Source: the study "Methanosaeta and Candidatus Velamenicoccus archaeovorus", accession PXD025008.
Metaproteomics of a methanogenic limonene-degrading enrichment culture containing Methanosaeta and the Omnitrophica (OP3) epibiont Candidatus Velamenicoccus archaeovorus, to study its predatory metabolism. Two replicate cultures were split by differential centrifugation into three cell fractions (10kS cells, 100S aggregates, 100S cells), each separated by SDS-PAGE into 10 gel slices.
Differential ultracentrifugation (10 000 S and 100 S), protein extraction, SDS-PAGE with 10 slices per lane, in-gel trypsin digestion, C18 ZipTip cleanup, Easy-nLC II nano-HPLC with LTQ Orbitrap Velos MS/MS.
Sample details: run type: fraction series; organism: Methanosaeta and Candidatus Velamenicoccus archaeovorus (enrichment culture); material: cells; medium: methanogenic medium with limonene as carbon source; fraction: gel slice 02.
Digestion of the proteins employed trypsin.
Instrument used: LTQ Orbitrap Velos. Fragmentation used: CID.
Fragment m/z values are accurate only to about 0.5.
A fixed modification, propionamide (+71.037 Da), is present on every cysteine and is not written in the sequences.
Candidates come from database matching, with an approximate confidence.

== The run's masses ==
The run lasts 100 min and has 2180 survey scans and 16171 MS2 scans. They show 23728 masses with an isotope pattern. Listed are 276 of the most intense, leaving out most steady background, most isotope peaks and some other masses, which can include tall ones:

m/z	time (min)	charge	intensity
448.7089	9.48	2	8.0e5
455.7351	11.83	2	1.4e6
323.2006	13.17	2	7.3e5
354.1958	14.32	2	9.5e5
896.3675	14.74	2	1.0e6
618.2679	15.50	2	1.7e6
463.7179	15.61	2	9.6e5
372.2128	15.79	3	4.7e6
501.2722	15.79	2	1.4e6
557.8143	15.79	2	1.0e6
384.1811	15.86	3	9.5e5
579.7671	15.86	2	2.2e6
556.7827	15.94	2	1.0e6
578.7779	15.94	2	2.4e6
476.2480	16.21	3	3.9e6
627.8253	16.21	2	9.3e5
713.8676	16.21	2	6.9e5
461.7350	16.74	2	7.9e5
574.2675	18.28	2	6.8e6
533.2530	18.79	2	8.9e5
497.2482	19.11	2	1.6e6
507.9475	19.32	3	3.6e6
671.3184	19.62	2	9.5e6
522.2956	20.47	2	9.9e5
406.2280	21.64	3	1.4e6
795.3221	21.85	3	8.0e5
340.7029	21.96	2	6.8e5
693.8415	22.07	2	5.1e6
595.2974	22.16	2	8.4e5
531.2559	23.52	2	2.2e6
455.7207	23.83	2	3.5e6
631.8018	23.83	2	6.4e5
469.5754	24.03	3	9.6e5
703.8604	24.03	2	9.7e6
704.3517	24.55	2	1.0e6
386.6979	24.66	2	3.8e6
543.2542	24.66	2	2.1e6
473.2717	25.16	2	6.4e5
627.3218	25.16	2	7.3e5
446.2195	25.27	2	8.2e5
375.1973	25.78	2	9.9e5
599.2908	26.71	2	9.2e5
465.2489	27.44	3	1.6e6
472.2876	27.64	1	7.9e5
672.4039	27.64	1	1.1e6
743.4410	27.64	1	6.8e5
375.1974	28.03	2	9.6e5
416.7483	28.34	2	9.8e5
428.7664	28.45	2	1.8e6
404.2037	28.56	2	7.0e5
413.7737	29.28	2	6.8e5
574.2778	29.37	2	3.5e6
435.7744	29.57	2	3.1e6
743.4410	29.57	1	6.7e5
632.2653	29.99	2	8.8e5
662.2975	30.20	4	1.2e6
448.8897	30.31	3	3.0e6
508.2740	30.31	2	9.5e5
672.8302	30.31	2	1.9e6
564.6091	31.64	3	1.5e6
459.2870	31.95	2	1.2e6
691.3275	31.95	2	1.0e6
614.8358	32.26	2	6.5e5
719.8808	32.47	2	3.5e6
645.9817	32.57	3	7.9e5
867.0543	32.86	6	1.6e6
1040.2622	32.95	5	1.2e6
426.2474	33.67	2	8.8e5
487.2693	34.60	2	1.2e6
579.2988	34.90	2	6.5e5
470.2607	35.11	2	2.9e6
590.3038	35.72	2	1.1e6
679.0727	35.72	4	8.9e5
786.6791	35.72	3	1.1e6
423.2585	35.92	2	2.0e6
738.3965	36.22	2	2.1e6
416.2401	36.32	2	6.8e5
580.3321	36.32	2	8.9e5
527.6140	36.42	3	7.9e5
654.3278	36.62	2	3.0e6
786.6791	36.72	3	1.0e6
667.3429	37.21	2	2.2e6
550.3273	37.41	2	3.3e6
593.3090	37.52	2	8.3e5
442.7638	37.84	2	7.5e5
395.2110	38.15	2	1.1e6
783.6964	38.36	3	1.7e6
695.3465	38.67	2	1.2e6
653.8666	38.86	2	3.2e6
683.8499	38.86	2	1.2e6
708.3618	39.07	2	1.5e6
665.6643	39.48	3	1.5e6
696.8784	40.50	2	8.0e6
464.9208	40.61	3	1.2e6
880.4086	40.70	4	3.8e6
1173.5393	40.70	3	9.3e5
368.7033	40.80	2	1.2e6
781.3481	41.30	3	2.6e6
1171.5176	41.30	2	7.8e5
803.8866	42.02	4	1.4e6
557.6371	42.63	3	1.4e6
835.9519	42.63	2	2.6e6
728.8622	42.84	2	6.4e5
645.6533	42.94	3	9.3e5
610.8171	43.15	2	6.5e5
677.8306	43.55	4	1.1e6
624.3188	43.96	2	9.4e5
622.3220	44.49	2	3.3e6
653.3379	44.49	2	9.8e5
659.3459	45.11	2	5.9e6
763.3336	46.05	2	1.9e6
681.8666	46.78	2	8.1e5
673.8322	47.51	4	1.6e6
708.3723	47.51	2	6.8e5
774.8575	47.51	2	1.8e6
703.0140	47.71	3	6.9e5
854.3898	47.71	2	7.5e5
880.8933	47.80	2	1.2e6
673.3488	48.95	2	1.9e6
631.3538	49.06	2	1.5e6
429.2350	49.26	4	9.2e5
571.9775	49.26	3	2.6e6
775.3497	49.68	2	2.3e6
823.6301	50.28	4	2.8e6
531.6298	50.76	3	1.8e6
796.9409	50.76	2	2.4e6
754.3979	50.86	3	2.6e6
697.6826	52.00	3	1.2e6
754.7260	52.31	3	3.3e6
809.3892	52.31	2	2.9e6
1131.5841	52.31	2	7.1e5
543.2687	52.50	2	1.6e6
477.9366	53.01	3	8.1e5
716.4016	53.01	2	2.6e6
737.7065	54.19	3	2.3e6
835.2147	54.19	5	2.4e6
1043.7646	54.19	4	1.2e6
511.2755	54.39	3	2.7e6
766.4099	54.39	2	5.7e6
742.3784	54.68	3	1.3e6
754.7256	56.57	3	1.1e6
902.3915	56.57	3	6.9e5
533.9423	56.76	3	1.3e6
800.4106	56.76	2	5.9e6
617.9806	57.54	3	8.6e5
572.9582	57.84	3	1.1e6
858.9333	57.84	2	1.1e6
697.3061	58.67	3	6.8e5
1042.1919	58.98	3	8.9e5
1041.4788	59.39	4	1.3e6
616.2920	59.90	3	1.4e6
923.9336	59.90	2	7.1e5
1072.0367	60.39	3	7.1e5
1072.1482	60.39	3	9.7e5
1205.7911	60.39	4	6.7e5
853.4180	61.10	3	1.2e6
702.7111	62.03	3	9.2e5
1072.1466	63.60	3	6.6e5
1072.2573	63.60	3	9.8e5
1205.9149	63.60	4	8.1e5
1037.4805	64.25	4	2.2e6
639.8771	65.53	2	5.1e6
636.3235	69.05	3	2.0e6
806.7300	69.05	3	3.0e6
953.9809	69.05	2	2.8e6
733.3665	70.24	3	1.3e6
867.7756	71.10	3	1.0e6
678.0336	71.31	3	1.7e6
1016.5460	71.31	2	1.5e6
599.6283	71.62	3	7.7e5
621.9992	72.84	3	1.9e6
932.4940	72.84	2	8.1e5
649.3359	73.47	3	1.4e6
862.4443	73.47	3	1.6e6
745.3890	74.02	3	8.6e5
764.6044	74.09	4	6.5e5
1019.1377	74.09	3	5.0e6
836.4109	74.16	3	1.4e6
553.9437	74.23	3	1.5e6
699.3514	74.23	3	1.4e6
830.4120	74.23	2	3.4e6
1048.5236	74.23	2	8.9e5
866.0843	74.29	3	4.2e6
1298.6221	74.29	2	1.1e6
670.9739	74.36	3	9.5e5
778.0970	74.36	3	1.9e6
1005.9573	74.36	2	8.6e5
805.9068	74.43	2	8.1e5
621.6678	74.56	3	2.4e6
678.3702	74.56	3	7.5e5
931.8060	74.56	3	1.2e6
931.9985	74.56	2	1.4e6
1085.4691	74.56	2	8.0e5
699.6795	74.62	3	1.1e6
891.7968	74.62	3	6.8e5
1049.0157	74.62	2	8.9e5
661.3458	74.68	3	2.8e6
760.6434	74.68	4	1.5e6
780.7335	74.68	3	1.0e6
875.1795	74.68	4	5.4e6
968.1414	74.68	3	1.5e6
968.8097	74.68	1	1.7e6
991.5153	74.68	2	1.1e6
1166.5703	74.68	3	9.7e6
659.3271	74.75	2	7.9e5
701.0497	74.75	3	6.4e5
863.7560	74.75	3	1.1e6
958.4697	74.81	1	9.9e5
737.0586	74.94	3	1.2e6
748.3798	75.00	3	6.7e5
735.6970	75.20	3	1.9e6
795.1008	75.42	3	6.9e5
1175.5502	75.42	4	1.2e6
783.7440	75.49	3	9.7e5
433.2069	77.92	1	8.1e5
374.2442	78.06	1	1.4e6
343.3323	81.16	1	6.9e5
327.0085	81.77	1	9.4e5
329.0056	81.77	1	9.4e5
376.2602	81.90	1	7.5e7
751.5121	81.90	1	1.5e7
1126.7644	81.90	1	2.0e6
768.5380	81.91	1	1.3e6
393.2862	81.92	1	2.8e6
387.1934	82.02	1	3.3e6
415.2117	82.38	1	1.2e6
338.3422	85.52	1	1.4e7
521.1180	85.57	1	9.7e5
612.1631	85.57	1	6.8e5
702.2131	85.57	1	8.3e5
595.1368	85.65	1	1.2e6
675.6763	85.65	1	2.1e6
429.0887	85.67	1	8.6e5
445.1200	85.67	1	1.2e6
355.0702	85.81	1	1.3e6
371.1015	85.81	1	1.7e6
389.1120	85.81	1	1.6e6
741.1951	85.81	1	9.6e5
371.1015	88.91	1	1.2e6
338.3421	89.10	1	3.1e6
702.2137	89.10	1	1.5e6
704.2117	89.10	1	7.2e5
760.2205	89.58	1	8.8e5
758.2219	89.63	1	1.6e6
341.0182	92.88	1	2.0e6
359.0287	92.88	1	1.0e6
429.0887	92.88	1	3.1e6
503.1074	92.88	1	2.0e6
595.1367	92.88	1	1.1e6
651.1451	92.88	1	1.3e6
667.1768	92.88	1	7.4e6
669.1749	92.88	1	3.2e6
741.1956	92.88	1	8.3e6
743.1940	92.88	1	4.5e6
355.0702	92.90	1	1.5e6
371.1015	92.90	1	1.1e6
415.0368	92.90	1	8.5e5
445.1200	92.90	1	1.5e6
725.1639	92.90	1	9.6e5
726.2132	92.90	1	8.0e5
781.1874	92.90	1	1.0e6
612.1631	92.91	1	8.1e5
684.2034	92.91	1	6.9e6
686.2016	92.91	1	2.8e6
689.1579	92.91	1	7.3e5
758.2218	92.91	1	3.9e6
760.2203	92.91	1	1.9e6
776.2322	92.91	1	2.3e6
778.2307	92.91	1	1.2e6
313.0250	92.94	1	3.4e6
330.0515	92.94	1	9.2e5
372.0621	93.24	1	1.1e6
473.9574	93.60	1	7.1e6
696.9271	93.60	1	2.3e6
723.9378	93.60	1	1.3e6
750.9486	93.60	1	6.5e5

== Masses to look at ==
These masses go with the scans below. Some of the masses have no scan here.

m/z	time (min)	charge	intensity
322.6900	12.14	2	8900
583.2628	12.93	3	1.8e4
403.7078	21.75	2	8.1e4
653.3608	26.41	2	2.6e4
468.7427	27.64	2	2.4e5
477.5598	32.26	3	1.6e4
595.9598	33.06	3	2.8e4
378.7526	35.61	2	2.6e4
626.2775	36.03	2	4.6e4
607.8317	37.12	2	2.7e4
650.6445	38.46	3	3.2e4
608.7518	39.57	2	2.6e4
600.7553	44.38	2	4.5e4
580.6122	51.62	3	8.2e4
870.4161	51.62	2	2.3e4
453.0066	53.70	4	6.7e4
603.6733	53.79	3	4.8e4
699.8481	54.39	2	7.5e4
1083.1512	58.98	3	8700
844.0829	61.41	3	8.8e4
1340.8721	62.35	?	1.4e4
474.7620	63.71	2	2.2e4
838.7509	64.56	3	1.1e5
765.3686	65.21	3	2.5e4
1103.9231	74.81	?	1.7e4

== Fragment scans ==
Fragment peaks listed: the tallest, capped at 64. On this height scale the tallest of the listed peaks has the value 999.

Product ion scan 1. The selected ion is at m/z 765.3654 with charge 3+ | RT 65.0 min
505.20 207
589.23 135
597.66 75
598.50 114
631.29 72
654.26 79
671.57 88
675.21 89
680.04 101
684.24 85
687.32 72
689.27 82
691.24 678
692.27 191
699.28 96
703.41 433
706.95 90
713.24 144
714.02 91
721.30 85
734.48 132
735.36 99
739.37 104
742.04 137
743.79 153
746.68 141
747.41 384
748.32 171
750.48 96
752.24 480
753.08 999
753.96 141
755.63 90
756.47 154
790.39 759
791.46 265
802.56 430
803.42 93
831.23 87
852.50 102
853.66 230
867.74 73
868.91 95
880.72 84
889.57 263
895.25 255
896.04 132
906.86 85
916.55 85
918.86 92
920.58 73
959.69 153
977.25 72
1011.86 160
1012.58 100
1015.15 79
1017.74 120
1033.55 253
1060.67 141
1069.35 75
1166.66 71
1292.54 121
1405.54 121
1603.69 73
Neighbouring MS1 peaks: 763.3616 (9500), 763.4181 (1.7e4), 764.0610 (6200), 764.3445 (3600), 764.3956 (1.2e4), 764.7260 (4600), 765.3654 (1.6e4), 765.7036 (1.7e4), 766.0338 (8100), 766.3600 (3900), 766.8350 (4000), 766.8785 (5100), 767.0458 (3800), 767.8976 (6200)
Hits:
1. GSGQQMYPAISGDLVVWQDSR (high, 99%)
Labelled peaks: y4 at 505.20, y5 at 691.24, y6 at 790.39, y7 at 889.57, y11++ at 631.29, y15++ at 853.66, y16++ at 918.86, b7 at 752.24, b9 at 920.58, b10 at 1033.55, b13 at 1292.54, b14 at 1405.54, b14++ at 703.41, b15++ at 753.08, b16 at 1603.69, b16++ at 802.56, b18++ at 959.69, b20++ at 1060.67, b6 or b12++ at 589.23, y5 13C at 692.27, y6 13C at 791.46

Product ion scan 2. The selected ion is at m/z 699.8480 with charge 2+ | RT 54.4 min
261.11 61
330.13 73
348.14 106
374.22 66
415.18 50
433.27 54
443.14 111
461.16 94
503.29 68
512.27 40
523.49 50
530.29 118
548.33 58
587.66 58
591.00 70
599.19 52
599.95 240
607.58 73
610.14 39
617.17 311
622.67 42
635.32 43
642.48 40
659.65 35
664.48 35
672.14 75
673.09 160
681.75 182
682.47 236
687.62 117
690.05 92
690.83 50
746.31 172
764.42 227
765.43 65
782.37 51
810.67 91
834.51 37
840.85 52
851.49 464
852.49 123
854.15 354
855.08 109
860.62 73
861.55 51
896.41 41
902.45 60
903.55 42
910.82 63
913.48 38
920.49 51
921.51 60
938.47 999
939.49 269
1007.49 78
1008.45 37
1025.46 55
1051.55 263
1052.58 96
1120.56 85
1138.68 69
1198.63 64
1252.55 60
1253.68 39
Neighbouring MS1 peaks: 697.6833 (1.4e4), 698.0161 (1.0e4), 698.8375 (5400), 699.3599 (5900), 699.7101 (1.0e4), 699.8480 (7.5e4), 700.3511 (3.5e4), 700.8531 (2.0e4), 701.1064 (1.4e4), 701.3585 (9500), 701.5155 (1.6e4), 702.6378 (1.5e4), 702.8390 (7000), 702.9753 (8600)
Hits:
1. EAFLSSFNEINK (high, 99%)
Labelled peaks: y2 at 261.11, y3 at 374.22, y4 at 503.29, y5 at 617.17, y6 at 764.42, y7 at 851.49, y8 at 938.47, y9 at 1051.55, y10 at 1198.63, y10++ at 599.95, b3 at 348.14, b4 at 461.16, b5 at 548.33, b6 at 635.32, b7 at 782.37, b8 at 896.41, b9 at 1025.46, b10 at 1138.68, b11 at 1252.55, y6-H2O at 746.31, y7-NH3 at 834.51, y8-H2O at 920.49, y8-NH3 at 921.51, b3-H2O at 330.13, b4-H2O at 443.14, b5-H2O at 530.29, b9-H2O at 1007.49, b10-H2O at 1120.56, a4 at 433.27, y6 13C at 765.43, y7 13C at 852.49, y8 13C at 939.49, y9 13C at 1052.58, b11 13C at 1253.68

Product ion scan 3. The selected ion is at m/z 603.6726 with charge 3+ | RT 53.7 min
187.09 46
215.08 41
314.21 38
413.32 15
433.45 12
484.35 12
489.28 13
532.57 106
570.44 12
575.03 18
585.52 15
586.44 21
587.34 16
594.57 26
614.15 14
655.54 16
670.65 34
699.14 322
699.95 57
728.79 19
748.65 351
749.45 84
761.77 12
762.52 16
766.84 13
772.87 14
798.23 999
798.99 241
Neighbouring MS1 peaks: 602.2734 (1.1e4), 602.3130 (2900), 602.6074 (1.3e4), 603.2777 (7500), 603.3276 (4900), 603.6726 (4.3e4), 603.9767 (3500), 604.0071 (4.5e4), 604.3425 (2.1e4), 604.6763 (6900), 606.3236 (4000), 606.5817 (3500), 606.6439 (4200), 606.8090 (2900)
Hits:
1. TIVVGLDMAHEVLQKR (fairly high, 90%)
Labelled peaks: y11++ at 670.65, y12++ at 699.14, y13++ at 748.65, y14++ at 798.23, y14+++ at 532.57, b2 at 215.08, b3 at 314.21, a2 at 187.09

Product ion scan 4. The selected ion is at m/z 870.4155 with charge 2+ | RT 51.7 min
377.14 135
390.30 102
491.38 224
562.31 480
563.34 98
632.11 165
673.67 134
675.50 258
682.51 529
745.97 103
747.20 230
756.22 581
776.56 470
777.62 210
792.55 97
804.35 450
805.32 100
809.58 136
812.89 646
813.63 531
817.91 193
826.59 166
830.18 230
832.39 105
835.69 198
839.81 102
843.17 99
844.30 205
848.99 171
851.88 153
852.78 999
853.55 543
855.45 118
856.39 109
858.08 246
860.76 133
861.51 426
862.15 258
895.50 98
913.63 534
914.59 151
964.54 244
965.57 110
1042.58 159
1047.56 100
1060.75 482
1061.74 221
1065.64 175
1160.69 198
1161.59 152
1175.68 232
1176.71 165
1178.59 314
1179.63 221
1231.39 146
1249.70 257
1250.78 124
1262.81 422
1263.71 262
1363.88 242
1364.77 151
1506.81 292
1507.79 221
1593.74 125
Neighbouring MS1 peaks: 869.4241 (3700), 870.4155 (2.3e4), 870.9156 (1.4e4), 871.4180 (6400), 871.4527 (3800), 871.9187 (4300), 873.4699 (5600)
Hits:
1. DNFTSDFHTIATGVSK (high, 99%)
Labelled peaks: y4 at 390.30, y5 at 491.38, y6 at 562.31, y7 at 675.50, y8 at 776.56, y9 at 913.63, y10 at 1060.75, y11 at 1175.68, y12 at 1262.81, y12++ at 632.11, y13 at 1363.88, y13++ at 682.51, y14++ at 756.22, y15++ at 812.89, b3 at 377.14, b8 at 964.54, b9 at 1065.64, b10 at 1178.59, b11 at 1249.70, b14 at 1506.81, b15 at 1593.74, b9-H2O at 1047.56, b10-H2O at 1160.69, precursor-H2O++ at 861.51, y6 13C at 563.34, y8 13C at 777.62, y9 13C at 914.59, b8 13C at 965.57, y10 13C at 1061.74, y11 13C at 1176.71, b10 13C at 1179.63, b11 13C at 1250.78, y12 13C at 1263.71, y13 13C at 1364.77, b14 13C at 1507.79

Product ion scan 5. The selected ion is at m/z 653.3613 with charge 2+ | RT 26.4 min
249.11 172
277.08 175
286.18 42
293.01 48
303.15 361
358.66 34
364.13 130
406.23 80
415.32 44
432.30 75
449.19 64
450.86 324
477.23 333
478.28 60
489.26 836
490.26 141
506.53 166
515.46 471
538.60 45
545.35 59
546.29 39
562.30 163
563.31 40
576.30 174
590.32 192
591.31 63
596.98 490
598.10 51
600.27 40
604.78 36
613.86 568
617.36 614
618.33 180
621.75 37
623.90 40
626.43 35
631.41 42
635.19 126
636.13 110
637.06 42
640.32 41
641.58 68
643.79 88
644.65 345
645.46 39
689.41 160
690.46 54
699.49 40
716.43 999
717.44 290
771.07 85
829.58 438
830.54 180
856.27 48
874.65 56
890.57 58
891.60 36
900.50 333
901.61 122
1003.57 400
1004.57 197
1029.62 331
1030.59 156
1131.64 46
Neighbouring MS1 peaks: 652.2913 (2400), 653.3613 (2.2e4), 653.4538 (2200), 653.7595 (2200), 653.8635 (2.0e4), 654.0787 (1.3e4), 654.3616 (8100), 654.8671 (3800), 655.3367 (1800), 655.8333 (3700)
Hits:
1. IYEAIVKGEQR (high, 99%)
Labelled peaks: y2 at 303.15, y3 at 432.30, y4 at 489.26, y5 at 617.36, y6 at 716.43, y6++ at 358.66, y7 at 829.58, y8 at 900.50, y8++ at 450.86, y9 at 1029.62, y9++ at 515.46, y10++ at 596.98, b2 at 277.08, b3 at 406.23, b4 at 477.23, b5 at 590.32, b6 at 689.41, b8 at 874.65, b9 at 1003.57, b10 at 1131.64, y2-NH3 at 286.18, y5-NH3 at 600.27, y6-NH3 at 699.49, y9-H2O++ at 506.53, a2 at 249.11, a4 at 449.19, a5 at 562.30, precursor-H2O++ at 644.65, b4 13C at 478.28, y4 13C at 490.26, b5 13C at 591.31, y5 13C at 618.33, b6 13C at 690.46, y6 13C at 717.44, y7 13C at 830.54, y8 13C at 901.61, b9 13C at 1004.57, y9 13C at 1030.59

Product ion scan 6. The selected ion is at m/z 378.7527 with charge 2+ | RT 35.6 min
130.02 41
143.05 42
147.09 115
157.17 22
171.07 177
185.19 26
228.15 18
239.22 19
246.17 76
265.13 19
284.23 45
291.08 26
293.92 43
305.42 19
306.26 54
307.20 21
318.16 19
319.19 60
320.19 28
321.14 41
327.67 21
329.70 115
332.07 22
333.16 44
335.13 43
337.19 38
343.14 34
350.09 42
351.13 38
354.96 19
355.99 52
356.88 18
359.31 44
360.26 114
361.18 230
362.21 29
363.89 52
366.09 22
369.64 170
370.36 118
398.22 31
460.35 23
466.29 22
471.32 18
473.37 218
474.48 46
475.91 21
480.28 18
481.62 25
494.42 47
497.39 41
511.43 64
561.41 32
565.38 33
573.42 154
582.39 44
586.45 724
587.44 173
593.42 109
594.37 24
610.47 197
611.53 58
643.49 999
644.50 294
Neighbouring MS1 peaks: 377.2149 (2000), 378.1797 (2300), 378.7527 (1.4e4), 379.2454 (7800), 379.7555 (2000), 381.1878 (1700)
Hits:
1. LGLNIVK (fairly high, 95%)
Labelled peaks: y1 at 147.09, y2 at 246.17, y3 at 359.31, y4 at 473.37, y5 at 586.45, y6 at 643.49, b2 at 171.07, b3 at 284.23, b4 at 398.22, b5 at 511.43, b6 at 610.47, b5-NH3 at 494.42, b6-NH3 at 593.42, precursor-H2O++ at 369.64, y4 13C at 474.48, y5 13C at 587.44, b6-NH3 13C at 594.37, b6 13C at 611.53, y6 13C at 644.50

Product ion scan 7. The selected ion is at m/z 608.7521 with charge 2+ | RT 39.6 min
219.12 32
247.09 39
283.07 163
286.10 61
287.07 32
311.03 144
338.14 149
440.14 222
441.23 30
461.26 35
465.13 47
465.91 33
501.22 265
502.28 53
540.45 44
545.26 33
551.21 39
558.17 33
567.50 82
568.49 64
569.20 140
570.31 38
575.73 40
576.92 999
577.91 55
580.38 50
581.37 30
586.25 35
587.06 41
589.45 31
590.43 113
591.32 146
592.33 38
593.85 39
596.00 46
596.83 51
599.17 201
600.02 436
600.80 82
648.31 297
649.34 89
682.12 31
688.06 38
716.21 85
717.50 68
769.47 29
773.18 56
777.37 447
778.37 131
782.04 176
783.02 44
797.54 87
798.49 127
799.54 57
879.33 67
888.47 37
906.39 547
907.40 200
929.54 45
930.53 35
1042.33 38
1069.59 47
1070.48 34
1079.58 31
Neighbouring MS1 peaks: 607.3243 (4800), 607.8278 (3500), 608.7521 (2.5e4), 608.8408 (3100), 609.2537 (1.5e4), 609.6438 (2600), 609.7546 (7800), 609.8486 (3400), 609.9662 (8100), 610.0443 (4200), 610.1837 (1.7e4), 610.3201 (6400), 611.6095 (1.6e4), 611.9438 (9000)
Hits:
1. M[Oxidation]YEEFYYR (high, 99%)
Labelled peaks: y2 at 338.14, y3 at 501.22, y4 at 648.31, y5 at 777.37, y6 at 906.39, y7 at 1069.59, b2 at 311.03, b3 at 440.14, b4 at 569.20, b5 at 716.21, b6 at 879.33, b7 at 1042.33, y6-H2O at 888.47, b4-H2O at 551.21, a2 at 283.07, precursor-H2O++ at 600.02, b3 13C at 441.23, y3 13C at 502.28, b4 13C at 570.31, y4 13C at 649.34, y5 13C at 778.37, y6 13C at 907.40, y7 13C at 1070.48

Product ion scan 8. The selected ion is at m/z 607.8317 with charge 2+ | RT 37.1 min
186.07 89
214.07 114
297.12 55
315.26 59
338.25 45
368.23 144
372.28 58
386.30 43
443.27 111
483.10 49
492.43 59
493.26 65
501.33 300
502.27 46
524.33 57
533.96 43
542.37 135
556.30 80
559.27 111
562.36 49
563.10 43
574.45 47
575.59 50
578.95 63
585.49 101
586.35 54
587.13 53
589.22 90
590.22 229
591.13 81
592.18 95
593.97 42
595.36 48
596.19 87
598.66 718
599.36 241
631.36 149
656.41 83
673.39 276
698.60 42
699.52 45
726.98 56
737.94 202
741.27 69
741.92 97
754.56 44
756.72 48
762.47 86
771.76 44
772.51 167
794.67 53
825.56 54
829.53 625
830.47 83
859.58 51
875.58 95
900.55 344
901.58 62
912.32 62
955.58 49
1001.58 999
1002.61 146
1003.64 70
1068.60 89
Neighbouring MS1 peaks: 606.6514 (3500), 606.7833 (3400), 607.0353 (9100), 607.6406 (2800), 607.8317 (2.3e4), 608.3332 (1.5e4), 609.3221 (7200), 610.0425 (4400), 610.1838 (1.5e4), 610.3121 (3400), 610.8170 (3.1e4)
Hits:
1. NVTAGVNPMALK (high, 99%)
Labelled peaks: y5 at 559.27, y6 at 673.39, y7 at 772.51, y8 at 829.53, y9 at 900.55, y10 at 1001.58, y10++ at 501.33, b2 at 214.07, b3 at 315.26, b4 at 386.30, b5 at 443.27, b6 at 542.37, b7 at 656.41, b10 at 955.58, b11 at 1068.60, b3-H2O at 297.12, b4-H2O at 368.23, b6-H2O at 524.33, a2 at 186.07, precursor-H2O++ at 598.66, y8 13C at 830.47, y9 13C at 901.58, y10 13C at 1002.61

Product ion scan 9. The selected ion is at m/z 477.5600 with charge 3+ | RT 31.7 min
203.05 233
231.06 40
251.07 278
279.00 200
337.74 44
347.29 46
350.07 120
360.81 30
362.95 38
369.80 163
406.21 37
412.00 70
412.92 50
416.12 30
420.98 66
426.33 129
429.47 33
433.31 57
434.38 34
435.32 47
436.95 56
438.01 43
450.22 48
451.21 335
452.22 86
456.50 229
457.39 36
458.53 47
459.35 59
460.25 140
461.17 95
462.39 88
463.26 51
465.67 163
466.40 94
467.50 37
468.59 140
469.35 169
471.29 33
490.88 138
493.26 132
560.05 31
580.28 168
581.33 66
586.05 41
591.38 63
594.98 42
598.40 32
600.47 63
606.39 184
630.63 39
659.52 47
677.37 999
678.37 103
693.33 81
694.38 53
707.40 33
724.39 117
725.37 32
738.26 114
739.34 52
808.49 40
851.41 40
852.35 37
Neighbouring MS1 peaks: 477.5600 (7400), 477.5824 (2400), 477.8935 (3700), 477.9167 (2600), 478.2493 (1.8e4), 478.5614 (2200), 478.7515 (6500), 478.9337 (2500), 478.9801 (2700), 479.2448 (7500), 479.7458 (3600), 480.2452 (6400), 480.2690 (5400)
Hits:
1. KSM[Oxidation]VEM[Oxidation]LEFER (high, 98%)
Labelled peaks: y3 at 451.21, y4 at 580.28, y5 at 693.33, y5++ at 347.29, b5 at 591.38, b6 at 738.26, b6++ at 369.80, b7 at 851.41, b7++ at 426.33, b8++ at 490.88, y3 13C at 452.22, y4 13C at 581.33, b6 13C at 739.34

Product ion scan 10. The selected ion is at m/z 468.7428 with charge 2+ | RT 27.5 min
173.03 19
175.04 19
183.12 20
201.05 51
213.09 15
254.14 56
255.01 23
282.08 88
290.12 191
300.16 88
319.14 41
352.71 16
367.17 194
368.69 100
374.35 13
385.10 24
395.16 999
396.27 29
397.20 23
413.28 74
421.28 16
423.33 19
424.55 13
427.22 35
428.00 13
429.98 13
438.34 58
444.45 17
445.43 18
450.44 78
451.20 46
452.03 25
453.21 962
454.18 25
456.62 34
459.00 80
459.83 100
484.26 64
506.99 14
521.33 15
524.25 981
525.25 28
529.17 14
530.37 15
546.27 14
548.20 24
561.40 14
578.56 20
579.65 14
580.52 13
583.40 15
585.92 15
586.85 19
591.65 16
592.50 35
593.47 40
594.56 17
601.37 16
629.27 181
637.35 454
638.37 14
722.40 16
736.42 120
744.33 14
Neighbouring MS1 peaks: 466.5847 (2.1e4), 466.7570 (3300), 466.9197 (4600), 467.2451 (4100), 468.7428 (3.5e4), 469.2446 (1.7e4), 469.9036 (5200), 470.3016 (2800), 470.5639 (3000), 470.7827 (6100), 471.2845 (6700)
Hits:
1. EAVLAYDR (high, 99%)
Labelled peaks: y2 at 290.12, y3 at 453.21, y4 at 524.25, y5 at 637.35, y5++ at 319.14, y6 at 736.42, y6++ at 368.69, b2 at 201.05, b3 at 300.16, b4 at 413.28, b5 at 484.26, b2-H2O at 183.12, b3-H2O at 282.08, b6-H2O at 629.27, b4-H2O or y7-H2O++ at 395.16, precursor-H2O++ at 459.83, y3 13C at 454.18, y4 13C at 525.25, y5 13C at 638.37

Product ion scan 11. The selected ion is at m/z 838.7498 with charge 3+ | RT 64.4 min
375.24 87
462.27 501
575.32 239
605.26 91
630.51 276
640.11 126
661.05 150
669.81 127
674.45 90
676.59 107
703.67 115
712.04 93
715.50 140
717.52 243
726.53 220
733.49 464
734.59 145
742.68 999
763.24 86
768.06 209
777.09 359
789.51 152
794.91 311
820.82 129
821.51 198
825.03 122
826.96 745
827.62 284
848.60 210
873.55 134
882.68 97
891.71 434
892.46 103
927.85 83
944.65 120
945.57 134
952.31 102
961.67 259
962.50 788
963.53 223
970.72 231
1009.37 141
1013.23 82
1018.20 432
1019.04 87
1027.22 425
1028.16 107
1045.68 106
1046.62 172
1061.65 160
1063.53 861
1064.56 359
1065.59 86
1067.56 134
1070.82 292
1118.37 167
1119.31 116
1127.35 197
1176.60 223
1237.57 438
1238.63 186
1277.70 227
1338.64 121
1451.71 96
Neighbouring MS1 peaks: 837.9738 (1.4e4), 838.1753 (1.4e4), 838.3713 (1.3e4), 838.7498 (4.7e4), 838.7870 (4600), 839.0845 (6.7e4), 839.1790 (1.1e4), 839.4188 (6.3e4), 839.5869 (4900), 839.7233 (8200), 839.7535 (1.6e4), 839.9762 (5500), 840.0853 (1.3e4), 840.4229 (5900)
Hits:
1. MKVDSLDYDGITLTNDGTISLSR (high, 99%)
Labelled peaks: y3 at 375.24, y4 at 462.27, y5 at 575.32, y7 at 733.49, y8 at 848.60, y9 at 962.50, y10 at 1063.53, y11 at 1176.60, y12 at 1277.70, b6 at 674.45, b8 at 952.31, b9 at 1067.56, b11 at 1237.57, b12 at 1338.64, b12++ at 669.81, b13 at 1451.71, b13++ at 726.53, b14++ at 777.09, b16++ at 891.71, b18++ at 970.72, b19++ at 1027.22, b20++ at 1070.82, b21++ at 1127.35, y12-H2O++ at 630.51, b12-H2O++ at 661.05, b13-H2O++ at 717.52, b14-H2O++ at 768.06, b15-H2O++ at 825.03, b18-H2O++ at 961.67, b19-H2O++ at 1018.20, b20-H2O++ at 1061.65, y14-H2O++ or y7-H2O at 715.50, y7 13C at 734.59, y9 13C at 963.53, y10 13C at 1064.56, b11 13C at 1238.63

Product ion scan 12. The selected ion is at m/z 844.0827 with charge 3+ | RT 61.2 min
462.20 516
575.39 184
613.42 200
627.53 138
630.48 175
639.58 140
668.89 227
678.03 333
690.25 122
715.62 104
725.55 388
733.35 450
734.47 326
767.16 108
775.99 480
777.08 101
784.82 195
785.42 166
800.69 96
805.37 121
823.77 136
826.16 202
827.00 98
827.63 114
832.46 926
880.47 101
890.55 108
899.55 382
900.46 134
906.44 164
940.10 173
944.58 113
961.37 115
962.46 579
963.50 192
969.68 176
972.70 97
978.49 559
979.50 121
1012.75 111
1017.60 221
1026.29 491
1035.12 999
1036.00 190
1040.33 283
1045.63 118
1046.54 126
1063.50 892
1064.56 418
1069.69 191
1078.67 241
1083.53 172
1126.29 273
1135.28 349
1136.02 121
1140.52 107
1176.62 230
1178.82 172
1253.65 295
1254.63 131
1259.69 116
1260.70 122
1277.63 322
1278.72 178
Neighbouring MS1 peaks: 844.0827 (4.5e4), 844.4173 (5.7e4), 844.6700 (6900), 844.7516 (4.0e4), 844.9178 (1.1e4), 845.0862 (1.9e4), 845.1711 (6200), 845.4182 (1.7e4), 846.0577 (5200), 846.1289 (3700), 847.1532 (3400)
Compared with scan 11, this peptide measures about 16.00 Da heavier. Shared peaks include that scan's y4, y5, y7, y9, y10, y11 and y12. Moved by the same mass, divided by the ion's charge: that scan's b6 to 690.25, b9 to 1083.53, b11 to 1253.65, b12++ to 678.03, b14++ to 784.82.
Hits:
1. M[Oxidation]KVDSLDYDGITLTNDGTISLSR (high, 99%)
Labelled peaks: y4 at 462.20, y5 at 575.39, y7 at 733.35, y9 at 962.46, y10 at 1063.50, y11 at 1176.62, y12 at 1277.63, y12++ at 639.58, b6 at 690.25, b7 at 805.37, b9 at 1083.53, b10 at 1140.52, b11 at 1253.65, b11++ at 627.53, b12++ at 678.03, b14++ at 784.82, b16++ at 899.55, b18++ at 978.49, b19++ at 1035.12, b21++ at 1135.28, b22++ at 1178.82, b12-H2O++ at 668.89, b13-H2O++ at 725.55, b14-H2O++ at 775.99, b16-H2O++ at 890.55, b20-H2O++ or y20-H2O++ at 1069.69, y20++ or b20++ at 1078.67, y9 13C at 963.50, y10 13C at 1064.56, b11 13C at 1254.63, y12 13C at 1278.72

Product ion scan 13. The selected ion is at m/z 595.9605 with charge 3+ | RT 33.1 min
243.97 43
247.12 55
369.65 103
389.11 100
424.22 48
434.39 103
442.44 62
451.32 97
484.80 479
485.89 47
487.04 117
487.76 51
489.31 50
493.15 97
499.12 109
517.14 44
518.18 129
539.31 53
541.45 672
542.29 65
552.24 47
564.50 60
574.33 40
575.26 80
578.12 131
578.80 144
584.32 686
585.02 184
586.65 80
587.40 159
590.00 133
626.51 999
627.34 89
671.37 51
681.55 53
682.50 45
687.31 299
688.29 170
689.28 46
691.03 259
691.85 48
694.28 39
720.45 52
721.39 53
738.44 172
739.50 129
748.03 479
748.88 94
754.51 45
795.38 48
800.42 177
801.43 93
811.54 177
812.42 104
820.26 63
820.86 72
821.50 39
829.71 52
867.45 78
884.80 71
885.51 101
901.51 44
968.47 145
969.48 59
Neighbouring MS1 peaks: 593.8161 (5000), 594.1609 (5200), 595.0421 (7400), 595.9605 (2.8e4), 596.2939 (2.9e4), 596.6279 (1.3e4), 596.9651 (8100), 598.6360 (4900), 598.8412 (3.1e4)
Hits:
1. QYNEGLITEGEKYNK (high, 99%)
Labelled peaks: y3 at 424.22, y4 at 552.24, y6 at 738.44, y6++ at 369.65, y7 at 867.45, y7++ at 434.39, y8 at 968.47, y8++ at 484.80, y9++ at 541.45, y11++ at 626.51, y12++ at 691.03, y13++ at 748.03, y13+++ at 499.12, y14++ at 829.71, y6-H2O at 720.45, y6-NH3 at 721.39, b3-NH3 at 389.11, b4-H2O at 517.14, b4-NH3 at 518.18, b5-NH3 at 575.26, b6-H2O at 687.31, b7-H2O at 800.42, b8-H2O++ at 451.32, b14-H2O++ at 811.54, precursor-H2O+++ at 590.00, b6-H2O 13C at 688.29, b7-H2O 13C at 801.43, y8 13C at 969.48

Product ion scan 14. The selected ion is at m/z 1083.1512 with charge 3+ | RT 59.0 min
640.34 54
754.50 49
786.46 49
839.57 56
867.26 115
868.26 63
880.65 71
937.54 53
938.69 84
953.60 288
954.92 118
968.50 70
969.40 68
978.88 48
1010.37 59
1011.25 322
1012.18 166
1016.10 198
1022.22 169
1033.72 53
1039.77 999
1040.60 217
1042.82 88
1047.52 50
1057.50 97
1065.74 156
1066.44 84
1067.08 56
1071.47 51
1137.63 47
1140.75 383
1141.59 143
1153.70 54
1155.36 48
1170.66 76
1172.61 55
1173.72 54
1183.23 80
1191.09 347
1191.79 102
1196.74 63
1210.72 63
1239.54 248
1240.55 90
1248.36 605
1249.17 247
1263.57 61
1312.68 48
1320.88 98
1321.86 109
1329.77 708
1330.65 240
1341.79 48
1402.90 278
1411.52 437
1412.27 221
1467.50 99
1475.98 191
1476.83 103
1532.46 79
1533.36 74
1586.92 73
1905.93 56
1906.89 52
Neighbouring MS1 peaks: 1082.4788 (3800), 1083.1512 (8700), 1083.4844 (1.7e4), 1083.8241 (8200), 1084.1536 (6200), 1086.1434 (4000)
Hits:
1. IALEYYNTMAGDGDLELDSEHAYSQNAEK (fairly high, 90%)
Labelled peaks: y9 at 1047.52, y11 at 1263.57, y17 at 1905.93, y17++ at 953.60, y18++ at 1011.25, y19++ at 1039.77, y21++ at 1140.75, y22++ at 1191.09, y23++ at 1248.36, y24++ at 1329.77, y25++ at 1411.52, y26++ at 1475.98, y27++ at 1532.46, y27+++ at 1022.22, b8 at 968.50, b10 at 1170.66, a9 at 1071.47, b7 or y15++ at 867.26, y27-H2O+++ or y27-NH3+++ at 1016.10, y20-NH3++ or y20-H2O++ at 1066.44, y17 13C at 1906.89

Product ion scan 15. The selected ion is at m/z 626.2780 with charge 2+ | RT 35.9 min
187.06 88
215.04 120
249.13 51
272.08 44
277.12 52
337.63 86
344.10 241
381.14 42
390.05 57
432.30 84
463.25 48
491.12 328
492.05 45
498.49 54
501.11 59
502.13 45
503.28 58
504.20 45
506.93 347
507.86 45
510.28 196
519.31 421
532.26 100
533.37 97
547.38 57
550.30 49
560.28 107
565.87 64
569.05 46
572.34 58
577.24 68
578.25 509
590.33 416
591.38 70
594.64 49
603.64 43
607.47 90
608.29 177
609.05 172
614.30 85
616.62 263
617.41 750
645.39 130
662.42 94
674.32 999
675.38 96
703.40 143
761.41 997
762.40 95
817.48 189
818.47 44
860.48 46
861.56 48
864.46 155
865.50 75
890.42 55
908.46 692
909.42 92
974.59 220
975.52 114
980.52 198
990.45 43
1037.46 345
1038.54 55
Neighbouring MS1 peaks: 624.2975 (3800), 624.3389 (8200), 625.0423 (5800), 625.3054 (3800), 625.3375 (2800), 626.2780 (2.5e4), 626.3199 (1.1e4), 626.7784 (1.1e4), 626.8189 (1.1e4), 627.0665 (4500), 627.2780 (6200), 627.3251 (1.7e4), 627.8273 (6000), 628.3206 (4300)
Hits:
1. DVEFSPEDASR (high, 99%)
Labelled peaks: y5 at 577.24, y6 at 674.32, y6++ at 337.63, y7 at 761.41, y7++ at 381.14, y8 at 908.46, y9 at 1037.46, y9++ at 519.31, b2 at 215.04, b3 at 344.10, b4 at 491.12, b5 at 578.25, b9 at 990.45, y8-H2O at 890.42, y9-H2O++ at 510.28, a2 at 187.06, a4 at 463.25, a5 at 550.30, b5-H2O or y5-NH3 at 560.28, precursor-H2O++ at 617.41, b4 13C at 492.05, y7 13C at 762.40, y8 13C at 909.42, y9 13C at 1038.54

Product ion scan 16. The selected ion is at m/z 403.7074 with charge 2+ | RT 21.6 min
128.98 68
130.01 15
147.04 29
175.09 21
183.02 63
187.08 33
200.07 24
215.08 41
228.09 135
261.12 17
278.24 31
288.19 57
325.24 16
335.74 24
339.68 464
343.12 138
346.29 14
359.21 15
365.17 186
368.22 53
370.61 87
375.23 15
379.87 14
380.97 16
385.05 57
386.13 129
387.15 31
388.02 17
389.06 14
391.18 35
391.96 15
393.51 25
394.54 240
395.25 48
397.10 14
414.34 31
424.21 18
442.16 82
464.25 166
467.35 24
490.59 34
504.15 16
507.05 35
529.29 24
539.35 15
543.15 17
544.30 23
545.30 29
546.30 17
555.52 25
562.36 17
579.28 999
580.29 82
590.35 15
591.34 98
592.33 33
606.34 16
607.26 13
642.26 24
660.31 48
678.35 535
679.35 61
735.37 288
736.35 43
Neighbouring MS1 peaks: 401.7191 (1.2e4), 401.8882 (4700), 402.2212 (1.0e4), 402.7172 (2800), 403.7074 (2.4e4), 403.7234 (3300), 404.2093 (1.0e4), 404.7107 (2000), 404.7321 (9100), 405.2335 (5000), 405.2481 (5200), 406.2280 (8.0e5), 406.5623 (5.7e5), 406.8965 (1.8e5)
Hits:
1. AGVDVSMK (high, 99%)
Labelled peaks: y1 at 147.04, y2 at 278.24, y3 at 365.17, y4 at 464.25, y5 at 579.28, y6 at 678.35, y6++ at 339.68, y7 at 735.37, y7++ at 368.22, b2 at 128.98, b3 at 228.09, b4 at 343.12, b5 at 442.16, b6 at 529.29, b7-H2O at 642.26, a3 at 200.07, precursor-H2O++ at 394.54, y5 13C at 580.29, y6 13C at 679.35, y7 13C at 736.35

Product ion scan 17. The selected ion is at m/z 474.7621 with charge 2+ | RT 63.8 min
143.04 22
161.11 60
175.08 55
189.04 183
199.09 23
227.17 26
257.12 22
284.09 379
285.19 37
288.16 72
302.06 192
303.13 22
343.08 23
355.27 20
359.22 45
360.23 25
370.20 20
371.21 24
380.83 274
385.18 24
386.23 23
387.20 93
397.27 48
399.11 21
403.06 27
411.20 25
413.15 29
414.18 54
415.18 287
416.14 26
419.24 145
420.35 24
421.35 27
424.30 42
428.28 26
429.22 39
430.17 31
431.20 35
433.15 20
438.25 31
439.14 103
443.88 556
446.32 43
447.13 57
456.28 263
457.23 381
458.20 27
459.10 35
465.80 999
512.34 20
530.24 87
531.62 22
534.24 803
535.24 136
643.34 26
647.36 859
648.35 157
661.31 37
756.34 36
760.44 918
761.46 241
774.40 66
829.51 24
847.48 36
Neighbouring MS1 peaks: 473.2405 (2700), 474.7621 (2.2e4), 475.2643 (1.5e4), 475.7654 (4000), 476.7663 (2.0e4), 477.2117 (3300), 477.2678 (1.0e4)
Hits:
1. TSLLDMIR (high, 99%)
Labelled peaks: y1 at 175.08, y2 at 288.16, y3 at 419.24, y4 at 534.24, y5 at 647.36, y6 at 760.44, y6++ at 380.83, y7 at 847.48, b2 at 189.04, b3 at 302.06, b4 at 415.18, b5 at 530.24, b6 at 661.31, b7 at 774.40, y7-H2O at 829.51, b3-H2O at 284.09, b4-H2O at 397.27, b6-H2O at 643.34, b7-H2O at 756.34, a2 at 161.11, a4 at 387.20, precursor-H2O++ at 465.80, b4 13C at 416.14, y3 13C at 420.35, y4 13C at 535.24, y5 13C at 648.35, y6 13C at 761.46

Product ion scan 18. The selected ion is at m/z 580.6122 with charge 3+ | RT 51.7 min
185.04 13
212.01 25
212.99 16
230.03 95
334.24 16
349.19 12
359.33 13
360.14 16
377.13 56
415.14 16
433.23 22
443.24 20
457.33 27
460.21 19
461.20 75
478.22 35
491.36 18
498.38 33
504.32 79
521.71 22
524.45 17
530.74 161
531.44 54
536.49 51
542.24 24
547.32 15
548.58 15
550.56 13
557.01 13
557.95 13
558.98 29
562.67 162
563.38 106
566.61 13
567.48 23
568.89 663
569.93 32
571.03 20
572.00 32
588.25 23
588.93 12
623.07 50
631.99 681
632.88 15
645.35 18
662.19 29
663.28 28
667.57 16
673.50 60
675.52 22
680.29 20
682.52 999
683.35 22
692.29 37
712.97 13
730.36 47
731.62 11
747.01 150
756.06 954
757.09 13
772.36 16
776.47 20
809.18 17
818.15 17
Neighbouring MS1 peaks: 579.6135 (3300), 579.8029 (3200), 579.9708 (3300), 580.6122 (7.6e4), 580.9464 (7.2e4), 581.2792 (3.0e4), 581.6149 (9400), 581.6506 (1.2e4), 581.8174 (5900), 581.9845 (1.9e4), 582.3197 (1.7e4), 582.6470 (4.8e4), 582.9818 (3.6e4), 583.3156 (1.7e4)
Same neutral mass as scan 4, in a different charge state and at about the same time. Recurring here: scan 4's b3, y6, y7, y8, y12++, y13++ and y14++.
Hits:
1. DNFTSDFHTIATGVSK (high, 99%)
Labelled peaks: y6 at 562.67, y7 at 675.52, y8 at 776.47, y9++ at 457.33, y10++ at 530.74, y11++ at 588.25, y12++ at 631.99, y13++ at 682.52, y14++ at 756.06, b2 at 230.03, b3 at 377.13, b4 at 478.22, y14-H2O++ at 747.01, b2-H2O at 212.01, b4-NH3 at 461.20, b6-H2O at 662.19

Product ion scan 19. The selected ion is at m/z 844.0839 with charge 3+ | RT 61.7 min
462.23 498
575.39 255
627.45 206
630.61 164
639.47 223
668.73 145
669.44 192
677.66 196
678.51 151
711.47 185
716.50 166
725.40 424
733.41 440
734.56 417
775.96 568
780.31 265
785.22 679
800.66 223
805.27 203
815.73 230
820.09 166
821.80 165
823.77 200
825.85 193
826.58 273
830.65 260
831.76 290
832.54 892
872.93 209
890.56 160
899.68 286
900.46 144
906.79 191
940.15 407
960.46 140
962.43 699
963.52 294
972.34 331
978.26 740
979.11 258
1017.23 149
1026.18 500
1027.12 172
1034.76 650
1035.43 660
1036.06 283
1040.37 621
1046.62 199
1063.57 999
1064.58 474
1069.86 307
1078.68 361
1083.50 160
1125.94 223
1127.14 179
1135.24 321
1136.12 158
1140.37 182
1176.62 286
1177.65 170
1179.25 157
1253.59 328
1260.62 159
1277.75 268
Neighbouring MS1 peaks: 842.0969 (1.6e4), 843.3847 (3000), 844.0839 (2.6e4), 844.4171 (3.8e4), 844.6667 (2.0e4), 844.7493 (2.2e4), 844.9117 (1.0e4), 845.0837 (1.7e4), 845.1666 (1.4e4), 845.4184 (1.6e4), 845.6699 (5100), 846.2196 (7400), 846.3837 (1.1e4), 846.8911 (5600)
The same precursor as scan 12 and at about the same time. Shared peaks include scan 12's y4, y5, y7, y9, y10, y11, y12 and y12++.
Hits:
1. M[Oxidation]KVDSLDYDGITLTNDGTISLSR (high, 99%)
Labelled peaks: y4 at 462.23, y5 at 575.39, y7 at 733.41, y9 at 962.43, y10 at 1063.57, y11 at 1176.62, y12 at 1277.75, y12++ at 639.47, b9 at 1083.50, b11 at 1253.59, b11++ at 627.45, b14++ at 785.22, b16++ at 899.68, b19++ at 1035.43, b21++ at 1135.24, y12-NH3 at 1260.62, b16-H2O++ at 890.56, b19-H2O++ at 1026.18, y20++ or b20++ at 1078.68, y9 13C at 963.52, y10 13C at 1064.58, y11 13C at 1177.65

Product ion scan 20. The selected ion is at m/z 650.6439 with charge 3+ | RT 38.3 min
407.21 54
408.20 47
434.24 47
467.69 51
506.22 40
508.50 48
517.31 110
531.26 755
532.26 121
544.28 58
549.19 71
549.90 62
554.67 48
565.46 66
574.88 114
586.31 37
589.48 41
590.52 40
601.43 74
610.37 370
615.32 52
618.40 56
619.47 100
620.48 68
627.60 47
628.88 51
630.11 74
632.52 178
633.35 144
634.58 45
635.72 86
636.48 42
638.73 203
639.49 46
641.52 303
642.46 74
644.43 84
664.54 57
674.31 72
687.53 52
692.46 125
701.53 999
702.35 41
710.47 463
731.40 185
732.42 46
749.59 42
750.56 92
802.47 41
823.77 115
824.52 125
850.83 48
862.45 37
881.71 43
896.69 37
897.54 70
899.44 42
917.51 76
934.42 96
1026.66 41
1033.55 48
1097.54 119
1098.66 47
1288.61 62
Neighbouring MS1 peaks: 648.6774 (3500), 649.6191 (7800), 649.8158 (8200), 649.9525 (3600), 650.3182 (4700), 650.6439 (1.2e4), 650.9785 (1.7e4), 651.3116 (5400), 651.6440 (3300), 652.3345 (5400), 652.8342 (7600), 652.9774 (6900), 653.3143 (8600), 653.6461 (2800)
Hits:
1. RVDESSPYVDASLPDGSR (high, 99%)
Labelled peaks: y4 at 434.24, y5 at 531.26, y6 at 644.43, y7 at 731.40, y8 at 802.47, y9 at 917.51, y12++ at 638.73, y17++ at 897.54, b6 at 674.31, b8 at 934.42, b9 at 1033.55, b9++ at 517.31, b10++ at 574.88, b11++ at 610.37, b13++ at 710.47, y9-H2O at 899.44, b12-H2O at 1288.61, b13-H2O++ at 701.53, y5 13C at 532.26, y7 13C at 732.42

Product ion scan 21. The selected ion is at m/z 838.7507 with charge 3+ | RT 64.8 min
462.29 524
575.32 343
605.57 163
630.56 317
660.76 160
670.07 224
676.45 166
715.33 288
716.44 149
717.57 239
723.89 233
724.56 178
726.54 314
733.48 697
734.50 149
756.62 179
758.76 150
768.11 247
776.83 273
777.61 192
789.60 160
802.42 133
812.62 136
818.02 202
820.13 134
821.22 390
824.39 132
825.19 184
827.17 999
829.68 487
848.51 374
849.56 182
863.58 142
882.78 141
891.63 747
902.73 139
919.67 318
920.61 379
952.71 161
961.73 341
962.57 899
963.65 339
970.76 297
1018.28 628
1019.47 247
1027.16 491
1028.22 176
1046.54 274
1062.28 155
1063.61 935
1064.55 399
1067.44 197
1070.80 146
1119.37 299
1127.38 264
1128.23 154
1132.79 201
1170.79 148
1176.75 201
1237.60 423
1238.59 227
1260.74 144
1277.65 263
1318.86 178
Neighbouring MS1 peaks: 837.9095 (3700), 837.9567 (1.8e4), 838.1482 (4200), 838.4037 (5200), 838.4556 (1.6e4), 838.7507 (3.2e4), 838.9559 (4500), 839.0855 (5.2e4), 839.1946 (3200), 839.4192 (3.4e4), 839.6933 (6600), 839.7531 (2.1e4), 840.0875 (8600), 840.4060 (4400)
Same precursor as scan 11 and at about the same time. The peaks in common include that scan's y4, y5, y7, y8, y9, y10, y11 and y12.
Hits:
1. MKVDSLDYDGITLTNDGTISLSR (high, 99%)
Labelled peaks: y4 at 462.29, y5 at 575.32, y6 at 676.45, y7 at 733.48, y8 at 848.51, y9 at 962.57, y10 at 1063.61, y11 at 1176.75, y12 at 1277.65, y14++ at 724.56, y16++ at 863.58, b9 at 1067.44, b11 at 1237.60, b12++ at 670.07, b13++ at 726.54, b14++ at 776.83, b16++ at 891.63, b18++ at 970.76, b19++ at 1027.16, b20++ at 1070.80, b21++ at 1127.38, b22++ at 1170.79, y10-NH3 at 1046.54, y12-NH3 at 1260.74, b13-H2O++ at 717.57, b14-H2O++ at 768.11, b15-H2O++ at 825.19, y7 13C at 734.50, y8 13C at 849.56, y9 13C at 963.65, y10 13C at 1064.55, b11 13C at 1238.59

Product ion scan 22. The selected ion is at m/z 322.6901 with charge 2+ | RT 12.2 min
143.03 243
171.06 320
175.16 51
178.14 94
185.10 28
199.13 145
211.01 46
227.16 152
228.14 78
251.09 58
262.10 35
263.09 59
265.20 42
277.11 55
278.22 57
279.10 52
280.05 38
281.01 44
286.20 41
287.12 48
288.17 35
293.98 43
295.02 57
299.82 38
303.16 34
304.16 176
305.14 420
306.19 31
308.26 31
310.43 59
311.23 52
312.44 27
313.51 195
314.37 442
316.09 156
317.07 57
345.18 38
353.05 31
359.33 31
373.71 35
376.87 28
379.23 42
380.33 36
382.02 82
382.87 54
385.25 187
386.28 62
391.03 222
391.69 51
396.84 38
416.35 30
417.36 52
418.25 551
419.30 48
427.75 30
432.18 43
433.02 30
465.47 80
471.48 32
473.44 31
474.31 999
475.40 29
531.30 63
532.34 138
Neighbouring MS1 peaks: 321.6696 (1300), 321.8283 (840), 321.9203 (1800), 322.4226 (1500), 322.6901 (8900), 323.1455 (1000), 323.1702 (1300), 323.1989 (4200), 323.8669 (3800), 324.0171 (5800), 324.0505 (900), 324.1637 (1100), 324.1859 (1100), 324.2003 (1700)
Hits: no confident match

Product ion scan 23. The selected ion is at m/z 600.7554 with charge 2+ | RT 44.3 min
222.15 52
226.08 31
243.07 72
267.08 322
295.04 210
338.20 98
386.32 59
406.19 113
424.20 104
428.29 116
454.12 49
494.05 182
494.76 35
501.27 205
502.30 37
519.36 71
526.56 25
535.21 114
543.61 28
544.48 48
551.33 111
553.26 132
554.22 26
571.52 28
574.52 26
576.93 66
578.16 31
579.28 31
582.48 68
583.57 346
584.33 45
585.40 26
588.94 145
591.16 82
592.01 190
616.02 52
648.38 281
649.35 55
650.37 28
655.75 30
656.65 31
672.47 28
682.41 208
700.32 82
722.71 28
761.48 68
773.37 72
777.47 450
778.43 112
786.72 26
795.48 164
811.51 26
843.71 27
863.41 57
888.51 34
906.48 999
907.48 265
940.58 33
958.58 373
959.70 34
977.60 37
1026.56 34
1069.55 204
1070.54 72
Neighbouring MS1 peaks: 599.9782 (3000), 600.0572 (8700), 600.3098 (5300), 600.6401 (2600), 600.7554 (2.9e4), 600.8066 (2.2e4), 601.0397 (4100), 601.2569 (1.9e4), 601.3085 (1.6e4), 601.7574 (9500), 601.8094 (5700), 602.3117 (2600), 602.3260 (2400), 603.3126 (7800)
Against scan 7, the neutral mass is about 15.99 Da lighter. The peaks in common include that scan's y2, y3, y4, y5, y6 and y7. Shifted by that mass: scan 7's b2 to 295.04, b3 to 424.20, b4 to 553.26, b5 to 700.32, b6 to 863.41.
Hits:
1. MYEEFYYR (high, 99%)
Labelled peaks: y2 at 338.20, y3 at 501.27, y4 at 648.38, y5 at 777.47, y6 at 906.48, y7 at 1069.55, b2 at 295.04, b3 at 424.20, b4 at 553.26, b5 at 700.32, b6 at 863.41, b7 at 1026.56, y6-H2O at 888.51, b3-H2O at 406.19, b4-H2O at 535.21, b5-H2O at 682.41, a2 at 267.08, precursor-H2O++ at 592.01, y3 13C at 502.30, b4 13C at 554.22, y4 13C at 649.35, y5 13C at 778.43, y6 13C at 907.48, y7 13C at 1070.54

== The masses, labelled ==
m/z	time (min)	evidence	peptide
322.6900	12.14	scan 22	unassigned
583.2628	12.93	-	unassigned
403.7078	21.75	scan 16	AGVDVSMK
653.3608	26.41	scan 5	IYEAIVKGEQR
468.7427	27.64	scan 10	EAVLAYDR
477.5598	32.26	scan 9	KSM[Oxidation]VEM[Oxidation]LEFER
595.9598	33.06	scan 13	QYNEGLITEGEKYNK
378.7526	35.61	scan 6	LGLNIVK
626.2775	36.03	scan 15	DVEFSPEDASR
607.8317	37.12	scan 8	NVTAGVNPMALK
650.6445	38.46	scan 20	RVDESSPYVDASLPDGSR
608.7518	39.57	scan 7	M[Oxidation]YEEFYYR
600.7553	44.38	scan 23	MYEEFYYR
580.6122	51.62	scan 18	DNFTSDFHTIATGVSK
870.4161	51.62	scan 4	DNFTSDFHTIATGVSK
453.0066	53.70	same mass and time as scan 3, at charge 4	TIVVGLDMAHEVLQKR
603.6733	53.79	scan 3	TIVVGLDMAHEVLQKR
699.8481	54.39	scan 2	EAFLSSFNEINK
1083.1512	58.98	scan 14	IALEYYNTMAGDGDLELDSEHAYSQNAEK
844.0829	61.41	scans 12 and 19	M[Oxidation]KVDSLDYDGITLTNDGTISLSR
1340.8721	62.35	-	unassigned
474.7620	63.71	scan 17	TSLLDMIR
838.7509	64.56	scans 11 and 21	MKVDSLDYDGITLTNDGTISLSR
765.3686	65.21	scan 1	GSGQQMYPAISGDLVVWQDSR
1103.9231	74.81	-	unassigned